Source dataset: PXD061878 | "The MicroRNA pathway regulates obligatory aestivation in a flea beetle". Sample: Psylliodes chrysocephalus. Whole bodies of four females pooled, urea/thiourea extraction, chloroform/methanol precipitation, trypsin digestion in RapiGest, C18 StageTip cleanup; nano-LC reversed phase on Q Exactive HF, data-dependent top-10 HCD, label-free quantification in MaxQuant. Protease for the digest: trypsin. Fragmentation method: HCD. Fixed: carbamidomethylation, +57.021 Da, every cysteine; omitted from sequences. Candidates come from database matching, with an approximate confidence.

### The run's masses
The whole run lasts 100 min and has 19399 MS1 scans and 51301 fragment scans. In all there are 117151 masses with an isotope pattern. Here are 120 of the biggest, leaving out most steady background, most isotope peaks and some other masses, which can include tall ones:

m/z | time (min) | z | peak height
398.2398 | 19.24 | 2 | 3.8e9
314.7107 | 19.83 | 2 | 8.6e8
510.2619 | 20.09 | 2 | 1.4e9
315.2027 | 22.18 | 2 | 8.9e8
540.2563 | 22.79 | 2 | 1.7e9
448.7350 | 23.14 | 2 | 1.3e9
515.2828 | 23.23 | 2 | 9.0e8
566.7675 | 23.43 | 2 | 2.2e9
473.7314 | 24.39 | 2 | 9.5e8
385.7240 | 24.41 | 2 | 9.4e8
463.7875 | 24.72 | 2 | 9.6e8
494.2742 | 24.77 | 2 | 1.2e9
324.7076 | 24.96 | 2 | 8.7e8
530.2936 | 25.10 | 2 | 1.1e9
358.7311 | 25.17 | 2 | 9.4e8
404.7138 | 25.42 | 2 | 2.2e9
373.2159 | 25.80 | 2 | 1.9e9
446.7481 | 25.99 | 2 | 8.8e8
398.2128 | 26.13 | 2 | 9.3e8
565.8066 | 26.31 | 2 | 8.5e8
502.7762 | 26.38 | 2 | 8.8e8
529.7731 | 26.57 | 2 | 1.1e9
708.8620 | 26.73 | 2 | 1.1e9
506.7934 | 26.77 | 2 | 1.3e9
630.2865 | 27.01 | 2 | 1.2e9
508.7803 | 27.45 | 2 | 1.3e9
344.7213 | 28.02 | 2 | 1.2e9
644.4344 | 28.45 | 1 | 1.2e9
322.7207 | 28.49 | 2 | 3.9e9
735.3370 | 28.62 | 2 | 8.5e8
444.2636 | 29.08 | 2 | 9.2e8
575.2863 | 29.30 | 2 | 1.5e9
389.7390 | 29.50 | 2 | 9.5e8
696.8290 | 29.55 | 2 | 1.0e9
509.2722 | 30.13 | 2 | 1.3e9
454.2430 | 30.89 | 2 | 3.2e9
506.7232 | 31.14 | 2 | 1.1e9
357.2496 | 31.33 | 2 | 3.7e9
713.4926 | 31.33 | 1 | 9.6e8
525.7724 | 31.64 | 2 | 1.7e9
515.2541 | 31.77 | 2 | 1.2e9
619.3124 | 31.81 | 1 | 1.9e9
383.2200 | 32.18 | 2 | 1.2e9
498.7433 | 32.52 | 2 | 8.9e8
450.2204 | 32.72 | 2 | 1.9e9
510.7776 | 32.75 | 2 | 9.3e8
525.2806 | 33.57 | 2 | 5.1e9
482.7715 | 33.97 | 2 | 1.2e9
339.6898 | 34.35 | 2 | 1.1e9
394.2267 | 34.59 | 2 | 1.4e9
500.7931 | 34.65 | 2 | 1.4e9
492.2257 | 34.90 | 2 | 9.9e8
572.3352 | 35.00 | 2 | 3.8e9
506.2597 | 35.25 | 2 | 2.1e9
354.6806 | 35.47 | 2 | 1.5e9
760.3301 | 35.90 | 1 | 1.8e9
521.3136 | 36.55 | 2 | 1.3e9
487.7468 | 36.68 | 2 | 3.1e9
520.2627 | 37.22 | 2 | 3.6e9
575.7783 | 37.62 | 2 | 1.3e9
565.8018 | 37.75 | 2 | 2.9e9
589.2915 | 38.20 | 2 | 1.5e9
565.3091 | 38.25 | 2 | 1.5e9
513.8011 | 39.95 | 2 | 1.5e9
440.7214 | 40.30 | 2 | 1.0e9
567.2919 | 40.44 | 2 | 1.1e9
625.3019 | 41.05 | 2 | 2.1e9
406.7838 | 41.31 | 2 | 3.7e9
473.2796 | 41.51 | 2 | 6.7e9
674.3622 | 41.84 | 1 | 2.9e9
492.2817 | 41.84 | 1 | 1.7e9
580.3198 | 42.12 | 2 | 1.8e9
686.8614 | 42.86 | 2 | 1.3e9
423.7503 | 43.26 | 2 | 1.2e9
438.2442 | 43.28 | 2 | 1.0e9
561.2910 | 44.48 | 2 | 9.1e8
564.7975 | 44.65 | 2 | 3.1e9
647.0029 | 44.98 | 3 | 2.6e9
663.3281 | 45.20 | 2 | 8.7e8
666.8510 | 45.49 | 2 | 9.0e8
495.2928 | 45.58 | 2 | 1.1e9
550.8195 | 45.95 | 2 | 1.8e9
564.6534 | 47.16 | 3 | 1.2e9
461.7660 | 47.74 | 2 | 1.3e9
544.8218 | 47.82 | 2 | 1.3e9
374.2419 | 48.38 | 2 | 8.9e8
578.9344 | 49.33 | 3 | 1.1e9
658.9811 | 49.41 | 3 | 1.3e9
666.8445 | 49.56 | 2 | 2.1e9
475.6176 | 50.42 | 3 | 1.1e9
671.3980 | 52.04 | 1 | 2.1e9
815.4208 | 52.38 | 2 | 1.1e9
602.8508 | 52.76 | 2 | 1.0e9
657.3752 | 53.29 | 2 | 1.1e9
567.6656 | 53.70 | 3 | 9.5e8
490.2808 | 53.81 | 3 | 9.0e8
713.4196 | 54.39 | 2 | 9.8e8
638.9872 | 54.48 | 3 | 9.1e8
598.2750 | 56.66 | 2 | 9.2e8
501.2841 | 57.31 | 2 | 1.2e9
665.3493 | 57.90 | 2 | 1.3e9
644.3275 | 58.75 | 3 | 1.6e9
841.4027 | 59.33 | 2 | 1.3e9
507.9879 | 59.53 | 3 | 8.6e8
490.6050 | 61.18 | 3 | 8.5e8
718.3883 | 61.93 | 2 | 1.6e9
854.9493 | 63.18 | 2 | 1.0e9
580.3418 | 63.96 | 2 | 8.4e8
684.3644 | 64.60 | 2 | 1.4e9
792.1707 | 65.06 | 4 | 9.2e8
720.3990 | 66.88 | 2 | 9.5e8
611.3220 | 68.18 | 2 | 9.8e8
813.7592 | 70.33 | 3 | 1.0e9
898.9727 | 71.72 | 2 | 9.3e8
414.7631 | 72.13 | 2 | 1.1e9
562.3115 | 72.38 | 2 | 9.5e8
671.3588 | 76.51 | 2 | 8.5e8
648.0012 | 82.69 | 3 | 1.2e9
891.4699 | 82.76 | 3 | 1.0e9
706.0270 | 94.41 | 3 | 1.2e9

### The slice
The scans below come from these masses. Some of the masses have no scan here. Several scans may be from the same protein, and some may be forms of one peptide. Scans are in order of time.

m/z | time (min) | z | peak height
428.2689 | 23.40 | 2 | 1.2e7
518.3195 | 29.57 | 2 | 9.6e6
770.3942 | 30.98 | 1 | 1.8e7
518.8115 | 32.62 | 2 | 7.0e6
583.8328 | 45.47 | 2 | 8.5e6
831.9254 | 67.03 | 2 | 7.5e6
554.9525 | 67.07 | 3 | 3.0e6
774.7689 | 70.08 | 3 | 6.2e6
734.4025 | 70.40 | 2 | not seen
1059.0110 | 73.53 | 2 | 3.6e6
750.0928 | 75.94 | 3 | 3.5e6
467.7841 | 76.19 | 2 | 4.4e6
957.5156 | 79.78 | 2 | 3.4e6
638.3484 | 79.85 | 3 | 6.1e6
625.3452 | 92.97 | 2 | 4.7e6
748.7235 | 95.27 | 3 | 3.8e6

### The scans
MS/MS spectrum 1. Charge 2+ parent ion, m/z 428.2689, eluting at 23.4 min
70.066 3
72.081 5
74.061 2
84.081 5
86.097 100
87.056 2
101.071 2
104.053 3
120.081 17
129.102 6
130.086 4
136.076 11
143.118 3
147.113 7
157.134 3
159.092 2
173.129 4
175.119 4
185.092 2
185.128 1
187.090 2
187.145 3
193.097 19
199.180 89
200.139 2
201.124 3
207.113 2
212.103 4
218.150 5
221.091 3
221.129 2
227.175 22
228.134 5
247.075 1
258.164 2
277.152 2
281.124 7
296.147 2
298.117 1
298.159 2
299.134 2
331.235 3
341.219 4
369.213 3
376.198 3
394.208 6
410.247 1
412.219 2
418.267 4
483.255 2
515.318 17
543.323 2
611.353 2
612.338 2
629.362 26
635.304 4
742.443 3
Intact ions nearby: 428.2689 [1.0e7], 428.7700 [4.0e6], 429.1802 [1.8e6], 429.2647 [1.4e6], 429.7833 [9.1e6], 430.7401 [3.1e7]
Best hit: LINPSIAK - almost certain, 99%
From: Methylglutaconyl-CoA hydratase (PSYICH_LOCUS5889, A0A9P0CMJ8)
Ions assigned:
ion	m/z
imm. P	70.066
imm. K-17	84.081
imm. L/I	86.097
imm. N	87.056
y1-18	129.102
y1-17	130.086
y1	147.113
internal IA-28	157.134
internal PS	185.092
internal IA	185.128
a2	199.180
y2-18	200.139
y2-17	201.124
internal NP	212.103
y2	218.150
b2	227.175
internal IN	228.134
y5^2	258.164
internal NPS-18	281.124
internal NPS	299.134
y3	331.235
b3	341.219
internal PSIA	369.213
internal INPS	412.219
y4	418.267
y5	515.318
y6-18	611.353
y6-17	612.338
y6	629.362
y7	742.443

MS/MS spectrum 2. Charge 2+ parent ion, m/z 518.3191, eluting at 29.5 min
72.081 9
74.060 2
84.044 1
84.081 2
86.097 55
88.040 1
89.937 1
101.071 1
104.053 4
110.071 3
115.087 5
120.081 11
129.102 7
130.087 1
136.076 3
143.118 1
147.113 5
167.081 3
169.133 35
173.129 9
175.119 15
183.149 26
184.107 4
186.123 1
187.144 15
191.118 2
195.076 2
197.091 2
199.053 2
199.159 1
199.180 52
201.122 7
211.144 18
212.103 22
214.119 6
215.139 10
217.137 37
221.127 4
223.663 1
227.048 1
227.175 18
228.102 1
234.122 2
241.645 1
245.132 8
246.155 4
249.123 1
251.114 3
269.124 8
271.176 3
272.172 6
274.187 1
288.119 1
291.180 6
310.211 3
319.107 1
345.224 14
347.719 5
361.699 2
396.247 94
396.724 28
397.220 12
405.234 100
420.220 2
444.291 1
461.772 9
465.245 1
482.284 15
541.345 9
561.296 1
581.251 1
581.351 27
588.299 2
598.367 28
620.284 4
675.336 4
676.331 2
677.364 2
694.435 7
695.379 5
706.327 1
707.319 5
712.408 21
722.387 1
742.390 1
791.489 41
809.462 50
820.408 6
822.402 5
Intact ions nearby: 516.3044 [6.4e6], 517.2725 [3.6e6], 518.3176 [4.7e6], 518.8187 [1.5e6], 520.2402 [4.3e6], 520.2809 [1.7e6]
Best hit: ILPNGPVAVR - almost certain, 99%
From: Methylglutaconyl-CoA hydratase (PSYICH_LOCUS5889, A0A9P0CMJ8)
Ions assigned:
ion	m/z
imm. V	72.081
imm. L/I	86.097
y1	175.119
internal LP-28	183.149
internal PN-28	184.107
a2	199.180
internal LP	211.144
internal PN	212.103
b2	227.175
internal PNG	269.124
y5^2	271.176
y2	274.187
y3	345.224
y8-17^2	396.724
y8^2	405.234
y4	444.291
y9^2	461.772
internal PNGPV	465.245
y5	541.345
y6	598.367
y7-17	695.379
y7	712.408
y8	809.462

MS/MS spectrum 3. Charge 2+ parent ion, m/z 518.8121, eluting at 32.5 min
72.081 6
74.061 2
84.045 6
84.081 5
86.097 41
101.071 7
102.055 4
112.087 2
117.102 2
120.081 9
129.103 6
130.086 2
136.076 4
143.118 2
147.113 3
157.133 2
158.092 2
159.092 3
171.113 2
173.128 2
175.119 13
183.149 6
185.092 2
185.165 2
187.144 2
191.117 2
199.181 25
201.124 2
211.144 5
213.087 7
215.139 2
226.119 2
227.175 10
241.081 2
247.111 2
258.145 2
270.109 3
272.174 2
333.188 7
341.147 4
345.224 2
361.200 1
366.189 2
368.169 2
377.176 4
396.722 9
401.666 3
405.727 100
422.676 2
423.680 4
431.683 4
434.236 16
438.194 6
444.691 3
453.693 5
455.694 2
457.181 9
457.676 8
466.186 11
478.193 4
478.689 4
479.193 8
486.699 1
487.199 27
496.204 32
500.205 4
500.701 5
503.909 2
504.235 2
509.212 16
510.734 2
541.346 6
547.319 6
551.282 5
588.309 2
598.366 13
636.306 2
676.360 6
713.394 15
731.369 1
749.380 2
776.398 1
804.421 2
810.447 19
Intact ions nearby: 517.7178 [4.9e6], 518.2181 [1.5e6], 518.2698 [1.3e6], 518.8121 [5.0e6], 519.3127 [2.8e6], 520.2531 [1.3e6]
Relative to scan 2, this peptide measures about 0.99 Da heavier. The peaks in common include that scan's b2, y1, y3, y5 and y6. Moved by the same mass, divided by the ion's charge: scan 2's y7 to 713.394, y8 to 810.447, y8^2 to 405.727.
Best hit: ILPN[Deamidated]GPVAVR - almost certain, 99%
From: Methylglutaconyl-CoA hydratase (PSYICH_LOCUS5889, A0A9P0CMJ8)
Ions assigned:
ion	m/z
imm. V	72.081
imm. L/I	86.097
imm. R-17	112.087
internal VA-28	143.118
y1-17	158.092
internal VA	171.113
y1	175.119
internal LP-28	183.149
internal PN[Deamidated]-28	185.092
a2	199.181
internal LP	211.144
internal PN[Deamidated]	213.087
b2	227.175
internal PN[Deamidated]G	270.109
y3	345.224
y8^2	405.727
y5	541.346
y6	598.366
y7	713.394
y8	810.447

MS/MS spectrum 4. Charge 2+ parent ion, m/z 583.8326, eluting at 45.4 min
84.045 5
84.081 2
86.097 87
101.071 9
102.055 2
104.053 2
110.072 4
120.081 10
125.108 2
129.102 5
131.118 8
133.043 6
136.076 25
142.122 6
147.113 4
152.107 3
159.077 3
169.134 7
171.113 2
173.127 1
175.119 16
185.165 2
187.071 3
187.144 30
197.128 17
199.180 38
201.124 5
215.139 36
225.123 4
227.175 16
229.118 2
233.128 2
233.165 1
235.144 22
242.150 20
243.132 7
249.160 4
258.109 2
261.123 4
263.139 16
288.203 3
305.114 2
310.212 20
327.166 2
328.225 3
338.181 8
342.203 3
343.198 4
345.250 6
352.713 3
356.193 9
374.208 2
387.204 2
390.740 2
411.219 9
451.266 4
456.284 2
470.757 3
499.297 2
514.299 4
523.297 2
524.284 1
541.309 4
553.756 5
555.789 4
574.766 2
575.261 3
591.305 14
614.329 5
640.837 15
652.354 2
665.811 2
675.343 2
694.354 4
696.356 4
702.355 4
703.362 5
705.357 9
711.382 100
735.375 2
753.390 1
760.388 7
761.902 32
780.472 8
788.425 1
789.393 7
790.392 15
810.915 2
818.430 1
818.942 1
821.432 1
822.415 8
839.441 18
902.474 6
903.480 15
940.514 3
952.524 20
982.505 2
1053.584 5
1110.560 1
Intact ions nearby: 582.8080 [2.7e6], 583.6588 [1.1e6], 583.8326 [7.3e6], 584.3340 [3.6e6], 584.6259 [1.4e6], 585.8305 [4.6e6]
Best hit: LTLQPYIYR - almost certain, 99%
From: Peptidase M3A/M3B catalytic domain-containing protein (PSYICH_LOCUS12174, A0A9P0CY59)
Ions assigned:
ion	m/z
imm. Q-17	84.045
imm. L/I	86.097
imm. Q	101.071
imm. Y	136.076
y1	175.119
a2	187.144
b2-18	197.128
b2	215.139
internal PY-28	233.128
internal LQ	242.150
internal PY	261.123
b3-18	310.212
b3	328.225
y2	338.181
internal TLQ	343.198
y5^2	356.193
internal PYI	374.208
y3	451.266
b4	456.284
y4	614.329
y5-17	694.354
y5	711.382
y6-17	822.415
y6	839.441
y7	952.524

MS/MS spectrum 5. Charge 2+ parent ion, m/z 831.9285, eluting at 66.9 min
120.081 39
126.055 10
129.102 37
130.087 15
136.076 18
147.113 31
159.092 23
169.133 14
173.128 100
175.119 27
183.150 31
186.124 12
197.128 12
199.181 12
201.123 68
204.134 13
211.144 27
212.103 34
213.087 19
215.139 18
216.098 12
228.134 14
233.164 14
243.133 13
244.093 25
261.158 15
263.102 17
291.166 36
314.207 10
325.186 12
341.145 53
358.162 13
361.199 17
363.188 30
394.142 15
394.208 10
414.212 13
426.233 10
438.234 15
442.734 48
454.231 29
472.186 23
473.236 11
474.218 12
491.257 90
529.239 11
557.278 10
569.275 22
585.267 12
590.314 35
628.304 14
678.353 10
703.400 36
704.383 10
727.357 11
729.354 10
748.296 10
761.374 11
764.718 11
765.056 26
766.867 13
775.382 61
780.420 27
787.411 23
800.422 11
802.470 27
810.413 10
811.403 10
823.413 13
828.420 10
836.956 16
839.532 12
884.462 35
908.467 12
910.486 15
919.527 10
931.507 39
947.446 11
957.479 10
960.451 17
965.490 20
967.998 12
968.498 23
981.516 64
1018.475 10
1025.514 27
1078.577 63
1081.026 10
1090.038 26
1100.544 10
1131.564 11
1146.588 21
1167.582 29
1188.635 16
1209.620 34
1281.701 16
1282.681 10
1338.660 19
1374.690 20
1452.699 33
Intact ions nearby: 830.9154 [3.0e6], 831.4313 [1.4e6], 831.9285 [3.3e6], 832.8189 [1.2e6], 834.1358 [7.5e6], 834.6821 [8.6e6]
Best hit: LPNEMFEVLVQSEK - almost certain, 99%
From: Peptidase M3A/M3B catalytic domain-containing protein (PSYICH_LOCUS12174, A0A9P0CY59)
Ions assigned:
ion	m/z
imm. F	120.081
y1-18	129.102
y1-17	130.087
y1	147.113
a2	183.150
b2	211.144
b3	325.186
internal PNE	341.145
y3	363.188
a4	426.233
b4	454.231
internal PNEM	472.186
y4-18	473.236
y4-17	474.218
a5	557.278
b5	585.267
y5	590.314
y6	703.400
internal PNEMFE	748.296
y13-17^2	766.867
y13^2	775.382
y7	802.470
precursor-17^2	823.413
y8	931.507
b8	960.451
y9	1078.577
y10	1209.620
y11	1338.660
y12	1452.699

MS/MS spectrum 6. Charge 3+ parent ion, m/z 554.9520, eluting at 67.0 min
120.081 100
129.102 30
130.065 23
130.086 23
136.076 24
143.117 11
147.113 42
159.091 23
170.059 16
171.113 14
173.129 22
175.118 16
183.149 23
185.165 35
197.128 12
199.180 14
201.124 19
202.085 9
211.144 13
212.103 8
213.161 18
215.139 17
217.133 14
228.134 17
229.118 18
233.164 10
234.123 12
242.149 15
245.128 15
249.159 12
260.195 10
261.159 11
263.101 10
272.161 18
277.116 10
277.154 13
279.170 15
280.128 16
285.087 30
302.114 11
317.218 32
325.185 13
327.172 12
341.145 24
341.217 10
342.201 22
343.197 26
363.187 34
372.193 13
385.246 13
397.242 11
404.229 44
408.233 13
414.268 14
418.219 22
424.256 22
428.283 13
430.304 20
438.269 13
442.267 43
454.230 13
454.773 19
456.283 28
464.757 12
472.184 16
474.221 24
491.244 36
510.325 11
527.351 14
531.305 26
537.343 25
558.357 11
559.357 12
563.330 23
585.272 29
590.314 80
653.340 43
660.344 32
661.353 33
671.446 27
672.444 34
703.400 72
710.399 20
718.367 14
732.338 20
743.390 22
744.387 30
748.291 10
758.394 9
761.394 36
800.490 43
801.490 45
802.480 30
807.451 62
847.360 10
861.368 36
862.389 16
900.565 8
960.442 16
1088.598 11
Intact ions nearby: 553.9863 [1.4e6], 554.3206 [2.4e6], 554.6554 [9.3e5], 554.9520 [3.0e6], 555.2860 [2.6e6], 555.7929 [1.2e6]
The same neutral mass as scan 5, in a different charge state and at about the same time. Recurring here: that scan's b4, b5, b8, y1, y3, y5, y6 and y7.
Best hit: LPNEMFEVLVQSEK - almost certain, 99%
From: Peptidase M3A/M3B catalytic domain-containing protein (PSYICH_LOCUS12174, A0A9P0CY59)
Ions assigned:
ion	m/z
imm. F	120.081
y1-18	129.102
y1-17	130.086
y1	147.113
a2	183.149
b2	211.144
b3	325.185
internal PNE	341.145
internal LVQ	341.217
internal EVL	342.201
y6-18^2	343.197
y3	363.187
b4	454.230
internal PNEM	472.184
y4-17	474.221
y4	491.244
b5	585.272
y5	590.314
y6	703.400
b6	732.338
y7	802.480
b7	861.368
b8	960.442

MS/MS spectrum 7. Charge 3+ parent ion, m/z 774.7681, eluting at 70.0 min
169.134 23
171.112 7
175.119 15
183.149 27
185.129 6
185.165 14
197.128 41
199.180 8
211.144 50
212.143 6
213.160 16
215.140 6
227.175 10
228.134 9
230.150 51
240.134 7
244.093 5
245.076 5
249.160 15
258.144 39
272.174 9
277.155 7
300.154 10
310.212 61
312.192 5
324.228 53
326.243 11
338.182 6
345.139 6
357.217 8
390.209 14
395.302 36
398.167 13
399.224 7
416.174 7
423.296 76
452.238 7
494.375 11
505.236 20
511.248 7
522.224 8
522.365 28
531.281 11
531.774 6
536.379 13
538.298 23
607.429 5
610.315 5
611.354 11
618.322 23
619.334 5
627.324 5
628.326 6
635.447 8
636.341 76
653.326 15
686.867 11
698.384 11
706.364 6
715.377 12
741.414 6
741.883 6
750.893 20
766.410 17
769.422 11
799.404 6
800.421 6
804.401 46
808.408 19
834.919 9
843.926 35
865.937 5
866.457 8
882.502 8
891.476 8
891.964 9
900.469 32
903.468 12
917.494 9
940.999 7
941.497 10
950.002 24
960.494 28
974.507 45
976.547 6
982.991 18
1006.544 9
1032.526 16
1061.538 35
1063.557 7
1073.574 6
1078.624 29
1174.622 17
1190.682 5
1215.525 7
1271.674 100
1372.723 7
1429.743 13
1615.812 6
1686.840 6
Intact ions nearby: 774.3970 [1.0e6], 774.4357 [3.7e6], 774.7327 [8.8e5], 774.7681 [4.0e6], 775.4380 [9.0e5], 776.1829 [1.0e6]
Best hit: VPLIVIADAGTPITGHIDSIYR picked at isotope +1 - almost certain, 99%
From: Pyridoxal-dependent decarboxylase domain-containing protein 1 (PSYICH_LOCUS11865, A0A9P0D9H1)
Ions assigned:
ion	m/z
a2	169.134
y1	175.119
internal PL-28	183.149
internal IA	185.129
internal IV-28	185.165
b2	197.128
internal LI-28	199.180
internal PL	211.144
internal IV	213.160
internal IT	215.140
internal LI	227.175
internal DAG	244.093
internal IY-28	249.160
internal IY	277.155
internal IAD	300.154
b3	310.212
internal TPI	312.192
internal PLI	324.228
internal LIV	326.243
y2	338.182
internal DAGT	345.139
a4	395.302
internal VIAD	399.224
b4	423.296
y7^2	452.238
b5	522.365
internal PLIVI	536.379
y4	538.298
b6	635.447
y11^2	636.341
y5	653.326
y12^2	686.867
y13-18^2	706.364
y13^2	715.377
y21^3	741.414
y14-18^2	741.883
y14^2	750.893
y6	766.410
y15-18^2	799.404
y15^2	808.408
y16-18^2	834.919
y16^2	843.926
y17-17^2	891.964
y17^2	900.469
y7	903.468
y18-18^2	940.999
y18-17^2	941.497
y18^2	950.002
y8	960.494
y19^2	1006.544
y9	1061.538
y10	1174.622
y11	1271.674
y12	1372.723
y13	1429.743
y15	1615.812
y16	1686.840

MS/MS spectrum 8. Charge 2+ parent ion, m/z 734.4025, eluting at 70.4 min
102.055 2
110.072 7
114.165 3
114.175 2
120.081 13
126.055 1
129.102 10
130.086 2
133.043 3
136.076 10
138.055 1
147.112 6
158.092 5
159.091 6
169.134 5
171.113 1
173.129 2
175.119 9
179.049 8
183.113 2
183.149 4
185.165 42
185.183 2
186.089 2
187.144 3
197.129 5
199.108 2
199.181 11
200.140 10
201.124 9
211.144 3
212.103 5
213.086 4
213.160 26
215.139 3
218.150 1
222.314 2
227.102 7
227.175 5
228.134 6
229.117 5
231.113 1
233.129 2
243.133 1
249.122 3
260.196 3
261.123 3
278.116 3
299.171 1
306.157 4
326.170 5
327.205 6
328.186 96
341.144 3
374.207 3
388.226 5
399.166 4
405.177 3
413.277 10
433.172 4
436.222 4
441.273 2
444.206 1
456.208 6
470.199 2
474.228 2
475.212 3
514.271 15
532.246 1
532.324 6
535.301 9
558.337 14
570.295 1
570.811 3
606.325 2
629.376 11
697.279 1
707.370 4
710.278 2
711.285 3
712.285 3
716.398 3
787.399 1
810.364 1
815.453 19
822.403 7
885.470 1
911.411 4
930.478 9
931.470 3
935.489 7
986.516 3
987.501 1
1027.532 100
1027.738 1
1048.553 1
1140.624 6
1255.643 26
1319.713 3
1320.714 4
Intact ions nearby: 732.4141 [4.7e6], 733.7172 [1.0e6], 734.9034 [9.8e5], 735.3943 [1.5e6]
Best hit: IVDLPDWAGLGGVR - almost certain, 99%
From: Pyridoxal-dependent decarboxylase domain-containing protein 1 (PSYICH_LOCUS11865, A0A9P0D9H1)
Ions assigned:
ion	m/z
y1-17	158.092
imm. W	159.091
internal GL	171.113
y1	175.119
internal LP-28	183.149
a2	185.165
internal DL-28	201.124
internal LP	211.144
internal PD	213.086
b2	213.160
internal GLG	228.134
internal DL	229.117
internal AGLG	299.171
internal DLP	326.170
internal LGGV	327.205
b3	328.186
y4	388.226
internal PDW	399.166
a4	413.277
b4	441.273
y10^2	514.271
y6	558.337
y11^2	570.811
y7	629.376
y8	815.453
y9	930.478
y10	1027.532
y11	1140.624
y12	1255.643

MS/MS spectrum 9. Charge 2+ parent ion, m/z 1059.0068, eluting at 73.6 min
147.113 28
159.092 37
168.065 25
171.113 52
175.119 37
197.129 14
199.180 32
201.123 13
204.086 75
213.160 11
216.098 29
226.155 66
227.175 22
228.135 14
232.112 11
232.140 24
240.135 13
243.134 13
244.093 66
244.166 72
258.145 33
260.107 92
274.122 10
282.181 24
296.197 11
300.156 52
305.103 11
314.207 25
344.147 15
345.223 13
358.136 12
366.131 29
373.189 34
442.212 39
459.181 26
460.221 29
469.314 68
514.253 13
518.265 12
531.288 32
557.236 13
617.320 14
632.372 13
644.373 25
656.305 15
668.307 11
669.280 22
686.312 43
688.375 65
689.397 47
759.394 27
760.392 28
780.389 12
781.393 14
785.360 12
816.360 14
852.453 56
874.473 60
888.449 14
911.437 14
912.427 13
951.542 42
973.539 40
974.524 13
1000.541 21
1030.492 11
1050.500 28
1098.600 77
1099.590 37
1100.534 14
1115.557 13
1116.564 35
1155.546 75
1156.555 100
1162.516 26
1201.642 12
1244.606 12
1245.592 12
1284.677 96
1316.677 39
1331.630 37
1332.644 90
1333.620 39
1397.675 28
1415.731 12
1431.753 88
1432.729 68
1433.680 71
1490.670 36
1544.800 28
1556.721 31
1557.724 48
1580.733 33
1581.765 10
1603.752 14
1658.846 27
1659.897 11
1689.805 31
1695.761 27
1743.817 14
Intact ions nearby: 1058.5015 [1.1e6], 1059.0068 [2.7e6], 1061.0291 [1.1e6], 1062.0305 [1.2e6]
Best hit: GLEVDLGTGLTFEEVCYSK - highly likely, 90%
From: Methylglutaconyl-CoA hydratase (PSYICH_LOCUS5889, A0A9P0CMJ8)
Ions assigned:
ion	m/z
y1	147.113
b2	171.113
b3	300.156
b5	514.253
y4	557.236
y5	656.305
y6	785.360
y18^2	1030.492
precursor-17^2	1050.500
y9	1162.516
b13	1332.644
y12	1433.680
y13	1490.670
y14	1603.752

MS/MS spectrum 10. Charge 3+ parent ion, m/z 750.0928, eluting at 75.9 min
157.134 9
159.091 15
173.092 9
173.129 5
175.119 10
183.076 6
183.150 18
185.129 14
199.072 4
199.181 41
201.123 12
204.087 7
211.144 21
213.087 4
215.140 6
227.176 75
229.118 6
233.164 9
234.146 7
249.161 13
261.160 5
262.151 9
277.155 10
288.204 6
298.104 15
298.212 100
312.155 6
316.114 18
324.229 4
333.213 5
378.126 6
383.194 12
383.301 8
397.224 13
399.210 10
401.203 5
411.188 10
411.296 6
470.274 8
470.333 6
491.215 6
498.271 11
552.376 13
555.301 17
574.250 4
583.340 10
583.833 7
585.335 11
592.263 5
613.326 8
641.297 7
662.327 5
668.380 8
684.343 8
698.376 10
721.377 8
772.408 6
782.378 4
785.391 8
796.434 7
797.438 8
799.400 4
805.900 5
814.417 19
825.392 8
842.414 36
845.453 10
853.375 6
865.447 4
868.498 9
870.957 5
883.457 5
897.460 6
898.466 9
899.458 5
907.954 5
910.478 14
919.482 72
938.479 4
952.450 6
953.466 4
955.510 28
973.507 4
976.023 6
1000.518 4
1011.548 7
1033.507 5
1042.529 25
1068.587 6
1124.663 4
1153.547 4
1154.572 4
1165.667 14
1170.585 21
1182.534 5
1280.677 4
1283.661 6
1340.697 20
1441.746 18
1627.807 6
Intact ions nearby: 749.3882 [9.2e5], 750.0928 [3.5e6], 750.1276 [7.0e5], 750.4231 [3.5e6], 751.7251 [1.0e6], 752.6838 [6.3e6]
Best hit: ILALPLWTGLQSLGTEGVHSR - highly likely, 90%
From: Pyridoxal-dependent decarboxylase domain-containing protein 1 (PSYICH_LOCUS11865, A0A9P0D9H1)
Ions assigned:
ion	m/z
internal LA-28	157.134
imm. W	159.091
internal SL-28	173.129
y1	175.119
internal LP-28	183.150
internal LA	185.129
a2	199.181
internal SL	201.123
internal LP	211.144
b2	227.176
y2	262.151
b3	298.212
internal LPL	324.229
a4	383.301
internal PLW	397.224
y3	399.210
internal LGTE	401.203
b4	411.296
y4	498.271
y5	555.301
internal PLWTGL	668.380
y6	684.343
y14^2	721.377
y7	785.391
y15-17^2	805.900
y15^2	814.417
y8-17	825.392
y8	842.414
y16^2	870.957
y17-18^2	910.478
y17^2	919.482
y9-17	938.479
y9	955.510
y18^2	976.023
y19^2	1011.548
y10	1042.529
y11-17	1153.547
y11	1170.585
y12	1283.661
y13	1340.697
y14	1441.746
y15	1627.807

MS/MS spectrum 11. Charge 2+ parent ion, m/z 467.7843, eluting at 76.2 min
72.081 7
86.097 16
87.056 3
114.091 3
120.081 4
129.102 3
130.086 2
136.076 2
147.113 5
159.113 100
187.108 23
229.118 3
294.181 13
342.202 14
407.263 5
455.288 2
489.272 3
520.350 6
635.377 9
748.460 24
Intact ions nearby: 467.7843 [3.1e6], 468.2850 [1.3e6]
Best hit: SVLDLIFK - almost certain, 99%
From: Uncharacterized protein (PSYICH_LOCUS6298, A0A9P0CRR9)
Ions assigned:
ion	m/z
imm. V	72.081
imm. L/I	86.097
imm. F	120.081
y1-18	129.102
y1-17	130.086
y1	147.113
a2	159.113
b2	187.108
internal LD	229.118
y2	294.181
internal LDL	342.202
y3	407.263
internal LDLI	455.288
internal DLIF	489.272
y4	520.350
y5	635.377
y6	748.460

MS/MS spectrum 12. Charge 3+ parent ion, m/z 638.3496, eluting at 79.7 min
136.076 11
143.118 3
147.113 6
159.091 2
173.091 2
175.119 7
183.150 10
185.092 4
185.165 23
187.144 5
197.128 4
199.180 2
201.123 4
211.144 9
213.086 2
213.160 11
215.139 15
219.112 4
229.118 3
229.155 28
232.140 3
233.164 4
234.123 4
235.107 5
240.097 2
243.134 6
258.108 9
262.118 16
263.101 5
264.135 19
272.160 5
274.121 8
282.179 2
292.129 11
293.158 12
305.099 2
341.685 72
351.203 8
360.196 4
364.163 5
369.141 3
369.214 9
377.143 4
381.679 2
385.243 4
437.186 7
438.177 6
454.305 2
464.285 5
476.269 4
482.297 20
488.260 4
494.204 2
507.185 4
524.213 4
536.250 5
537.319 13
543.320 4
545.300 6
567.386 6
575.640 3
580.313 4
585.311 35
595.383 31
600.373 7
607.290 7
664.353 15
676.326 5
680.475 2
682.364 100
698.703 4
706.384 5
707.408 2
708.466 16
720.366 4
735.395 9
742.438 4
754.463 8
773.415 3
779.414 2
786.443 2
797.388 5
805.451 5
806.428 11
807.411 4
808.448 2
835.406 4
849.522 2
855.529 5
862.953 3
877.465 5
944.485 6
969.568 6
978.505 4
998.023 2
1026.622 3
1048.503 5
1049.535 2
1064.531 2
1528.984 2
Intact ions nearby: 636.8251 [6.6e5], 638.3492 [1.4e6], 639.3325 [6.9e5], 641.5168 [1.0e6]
Best hit: IPLSALIFNFDPPQQGR - almost certain, 99%
From: Peptidase M3A/M3B catalytic domain-containing protein (PSYICH_LOCUS12174, A0A9P0CY59)
Ions assigned:
ion	m/z
y1	175.119
a2	183.150
internal DP-28	185.092
internal LS	201.123
b2	211.144
internal DP	213.086
y2	232.140
internal FN-28	234.123
internal FD-28	235.107
internal FN	262.118
internal FD	263.101
internal LSA	272.160
y5^2	293.158
y6^2	341.685
y3	360.196
internal PLSA	369.214
internal NFD	377.143
internal LSAL	385.243
a5	454.305
b5-18	464.285
b5	482.297
y4	488.260
internal FNFD	524.213
a6	567.386
y5	585.311
b6	595.383
a7	680.475
y6	682.364
b7	708.466
y7	797.388
b8	855.529
b9	969.568

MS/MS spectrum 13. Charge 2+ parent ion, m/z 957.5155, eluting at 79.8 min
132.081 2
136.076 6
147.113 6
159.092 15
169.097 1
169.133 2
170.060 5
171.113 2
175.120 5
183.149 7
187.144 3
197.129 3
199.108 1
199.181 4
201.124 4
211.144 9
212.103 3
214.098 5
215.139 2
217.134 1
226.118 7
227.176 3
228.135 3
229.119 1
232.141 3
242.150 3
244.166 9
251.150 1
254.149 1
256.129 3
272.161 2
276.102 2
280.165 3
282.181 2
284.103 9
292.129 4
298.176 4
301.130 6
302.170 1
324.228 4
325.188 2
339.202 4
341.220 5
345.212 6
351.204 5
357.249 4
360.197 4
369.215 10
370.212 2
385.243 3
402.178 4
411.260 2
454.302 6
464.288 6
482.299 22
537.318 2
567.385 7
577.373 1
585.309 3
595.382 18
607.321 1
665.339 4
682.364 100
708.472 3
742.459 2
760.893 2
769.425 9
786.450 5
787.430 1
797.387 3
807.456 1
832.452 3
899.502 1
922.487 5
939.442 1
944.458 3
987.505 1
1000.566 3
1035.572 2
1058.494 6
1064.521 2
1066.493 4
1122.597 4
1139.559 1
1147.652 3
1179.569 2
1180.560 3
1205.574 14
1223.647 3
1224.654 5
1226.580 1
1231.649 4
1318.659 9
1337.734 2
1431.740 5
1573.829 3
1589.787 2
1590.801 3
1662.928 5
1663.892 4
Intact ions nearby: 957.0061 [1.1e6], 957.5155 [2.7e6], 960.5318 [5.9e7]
Best hit: IPLSALIFNFDPPQQGR picked at isotope +1 - almost certain, 99%
From: Peptidase M3A/M3B catalytic domain-containing protein (PSYICH_LOCUS12174, A0A9P0CY59)
Ions assigned:
ion	m/z
y1	175.120
a2	183.149
internal LI-28	199.181
internal LS	201.124
b2	211.144
internal PQ	226.118
internal LI	227.176
y2	232.141
internal LSA-18	254.149
internal LSA	272.161
internal PLS-18	280.165
internal PLS	298.176
b3	324.228
y3	360.197
internal PLSA	369.215
internal LSAL	385.243
b4	411.260
a5	454.302
b5-18	464.288
b5	482.299
a6	567.385
b6-18	577.373
y5	585.309
b6	595.382
y6-17	665.339
y6	682.364
b7	708.472
y7	797.387
y8	944.458
y9	1058.494
y10	1205.574
y11	1318.659
y12	1431.740
y14	1589.787
y14 isotope	1590.801
b15-18	1663.892

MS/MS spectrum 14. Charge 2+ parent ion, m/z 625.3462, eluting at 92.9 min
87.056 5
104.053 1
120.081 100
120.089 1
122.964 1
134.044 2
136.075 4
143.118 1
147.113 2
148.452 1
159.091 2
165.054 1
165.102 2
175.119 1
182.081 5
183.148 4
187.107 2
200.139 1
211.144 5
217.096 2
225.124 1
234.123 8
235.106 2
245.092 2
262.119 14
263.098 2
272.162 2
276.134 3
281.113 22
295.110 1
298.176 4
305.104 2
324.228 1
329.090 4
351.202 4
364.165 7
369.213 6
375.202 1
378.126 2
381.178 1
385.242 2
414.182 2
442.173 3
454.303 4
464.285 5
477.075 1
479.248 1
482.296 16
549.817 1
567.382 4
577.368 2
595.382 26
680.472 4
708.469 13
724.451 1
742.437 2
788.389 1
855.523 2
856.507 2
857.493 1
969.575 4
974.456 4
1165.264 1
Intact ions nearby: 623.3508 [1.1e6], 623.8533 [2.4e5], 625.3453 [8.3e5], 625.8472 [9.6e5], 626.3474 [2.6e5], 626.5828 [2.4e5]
Relative to scan 12, this peptide measures about 663.35 Da lighter. Recurring here: scan 12's b2, b5, b6, b7, b8 and b9. Shifted by that mass: scan 12's y7 to 134.044 (y1 here).
Best hit: IPLSALIFNFD - almost certain, 99%
From: Peptidase M3A/M3B catalytic domain-containing protein (PSYICH_LOCUS12174, A0A9P0CY59)
Ions assigned:
ion	m/z
imm. N	87.056
imm. F	120.081
y1	134.044
a2	183.148
b2	211.144
internal FN-28	234.123
internal FN	262.119
internal LSA	272.162
y2	281.113
internal PLS	298.176
b3	324.228
internal PLSA	369.213
internal IFN	375.202
y3-17	378.126
internal LSAL	385.242
a5	454.303
b5-18	464.285
b5	482.296
a6	567.382
b6-18	577.368
b6	595.382
a7	680.472
b7	708.469
b8	855.523
b9	969.575

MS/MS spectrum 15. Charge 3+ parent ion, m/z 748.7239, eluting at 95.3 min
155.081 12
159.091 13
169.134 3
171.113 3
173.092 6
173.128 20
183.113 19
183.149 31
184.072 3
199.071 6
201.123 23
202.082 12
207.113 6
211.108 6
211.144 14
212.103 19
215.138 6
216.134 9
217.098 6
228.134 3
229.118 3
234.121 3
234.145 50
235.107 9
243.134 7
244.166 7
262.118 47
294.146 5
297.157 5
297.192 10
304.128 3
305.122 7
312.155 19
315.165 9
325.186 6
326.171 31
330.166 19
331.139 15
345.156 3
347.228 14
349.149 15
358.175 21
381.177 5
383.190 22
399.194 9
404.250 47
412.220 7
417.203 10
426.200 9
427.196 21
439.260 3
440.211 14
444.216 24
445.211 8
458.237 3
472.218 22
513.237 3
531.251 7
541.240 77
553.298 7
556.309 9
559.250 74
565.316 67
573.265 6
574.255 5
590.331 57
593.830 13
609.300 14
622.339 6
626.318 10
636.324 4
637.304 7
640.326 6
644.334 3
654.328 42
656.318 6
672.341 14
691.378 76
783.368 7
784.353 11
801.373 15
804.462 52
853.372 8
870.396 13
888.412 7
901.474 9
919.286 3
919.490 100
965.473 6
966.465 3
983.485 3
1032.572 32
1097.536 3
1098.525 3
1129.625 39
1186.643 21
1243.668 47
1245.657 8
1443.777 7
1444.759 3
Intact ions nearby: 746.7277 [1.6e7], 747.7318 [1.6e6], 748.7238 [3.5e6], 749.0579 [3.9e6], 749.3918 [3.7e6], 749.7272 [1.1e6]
Best hit: [Gln->pyro-Glu]-QVFNSLESLGGPLDLTWGLSK - almost certain, 99%
From: Peptidase M3A/M3B catalytic domain-containing protein (PSYICH_LOCUS12174, A0A9P0CY59)
Ions assigned:
ion	m/z
internal GP	155.081
imm. W	159.091
internal LG	171.113
internal SL-28	173.128
a2	183.113
internal PL-28	183.149
internal NS-18	184.072
internal SL	201.123
internal NS	202.082
b2	211.108
internal PL	211.144
internal GGP	212.103
internal LT	215.138
y2-18	216.134
internal LGG	228.134
internal LD	229.118
y2	234.145
internal LE	243.134
internal FN	262.118
internal NSL-18	297.157
internal SLE-18	312.155
internal NSL	315.165
internal LGGP	325.186
internal PLD	326.171
internal SLE	330.166
internal FNS-18	331.139
internal TWG	345.156
y3	347.228
internal FNS	349.149
b3	358.175
internal GPLD	383.190
y4	404.250
internal LTWG	458.237
b4	472.218
b5-18	541.240
y10-18^2	556.309
b5	559.250
y10^2	565.316
y5	590.331
y11^2	593.830
y12^2	622.339
b6-18	654.328
b6	672.341
y6	691.378
b7-18	783.368
b7-17	784.353
b7	801.373
y7	804.462
b8-18	870.396
b8	888.412
y8-18	901.474
y8	919.490
b9-18	983.485
y9	1032.572
b11-18	1097.536
y10	1129.625
y11	1186.643
y12	1243.668
y14	1443.777

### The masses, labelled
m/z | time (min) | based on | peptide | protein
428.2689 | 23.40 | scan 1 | LINPSIAK | Methylglutaconyl-CoA hydratase (A0A9P0CMJ8)
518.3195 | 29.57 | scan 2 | ILPNGPVAVR | Methylglutaconyl-CoA hydratase (A0A9P0CMJ8)
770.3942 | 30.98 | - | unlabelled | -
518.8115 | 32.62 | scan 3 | ILPN[Deamidated]GPVAVR | Methylglutaconyl-CoA hydratase (A0A9P0CMJ8)
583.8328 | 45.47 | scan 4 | LTLQPYIYR | Peptidase M3A/M3B catalytic domain-containing protein (A0A9P0CY59)
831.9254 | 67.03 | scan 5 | LPNEMFEVLVQSEK | Peptidase M3A/M3B catalytic domain-containing protein (A0A9P0CY59)
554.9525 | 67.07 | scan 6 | LPNEMFEVLVQSEK | Peptidase M3A/M3B catalytic domain-containing protein (A0A9P0CY59)
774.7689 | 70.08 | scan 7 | VPLIVIADAGTPITGHIDSIYR picked at isotope +1 | Pyridoxal-dependent decarboxylase domain-containing protein 1 (A0A9P0D9H1)
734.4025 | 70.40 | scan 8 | IVDLPDWAGLGGVR | Pyridoxal-dependent decarboxylase domain-containing protein 1 (A0A9P0D9H1)
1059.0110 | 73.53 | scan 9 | GLEVDLGTGLTFEEVCYSK | Methylglutaconyl-CoA hydratase (A0A9P0CMJ8)
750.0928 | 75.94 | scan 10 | ILALPLWTGLQSLGTEGVHSR | Pyridoxal-dependent decarboxylase domain-containing protein 1 (A0A9P0D9H1)
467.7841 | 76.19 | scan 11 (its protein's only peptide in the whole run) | SVLDLIFK | Uncharacterized protein (A0A9P0CRR9) (rests on one peptide)
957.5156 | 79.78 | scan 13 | IPLSALIFNFDPPQQGR picked at isotope +1 | Peptidase M3A/M3B catalytic domain-containing protein (A0A9P0CY59)
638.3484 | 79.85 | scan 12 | IPLSALIFNFDPPQQGR | Peptidase M3A/M3B catalytic domain-containing protein (A0A9P0CY59)
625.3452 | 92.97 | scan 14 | IPLSALIFNFD | Peptidase M3A/M3B catalytic domain-containing protein (A0A9P0CY59)
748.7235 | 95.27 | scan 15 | [Gln->pyro-Glu]-QVFNSLESLGGPLDLTWGLSK | Peptidase M3A/M3B catalytic domain-containing protein (A0A9P0CY59)

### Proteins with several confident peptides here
- Scans 1, 2, 3 and 9: 3 peptides of Methylglutaconyl-CoA hydratase (PSYICH_LOCUS5889, A0A9P0CMJ8). These scans cover residues 174-181, 225-234 and 243-261 of its 286 residues.
- Scans 4, 5, 6, 12, 13, 14 and 15: 5 peptides of Peptidase M3A/M3B catalytic domain-containing protein (PSYICH_LOCUS12174, A0A9P0CY59). These scans cover residues 91-111, 251-259, 479-495 and 568-581 of its 719 residues.
- Scans 7, 8 and 10: 3 peptides of Pyridoxal-dependent decarboxylase domain-containing protein 1 (PSYICH_LOCUS11865, A0A9P0D9H1). These scans cover residues 225-246, 344-364 and 529-542 of its 774 residues.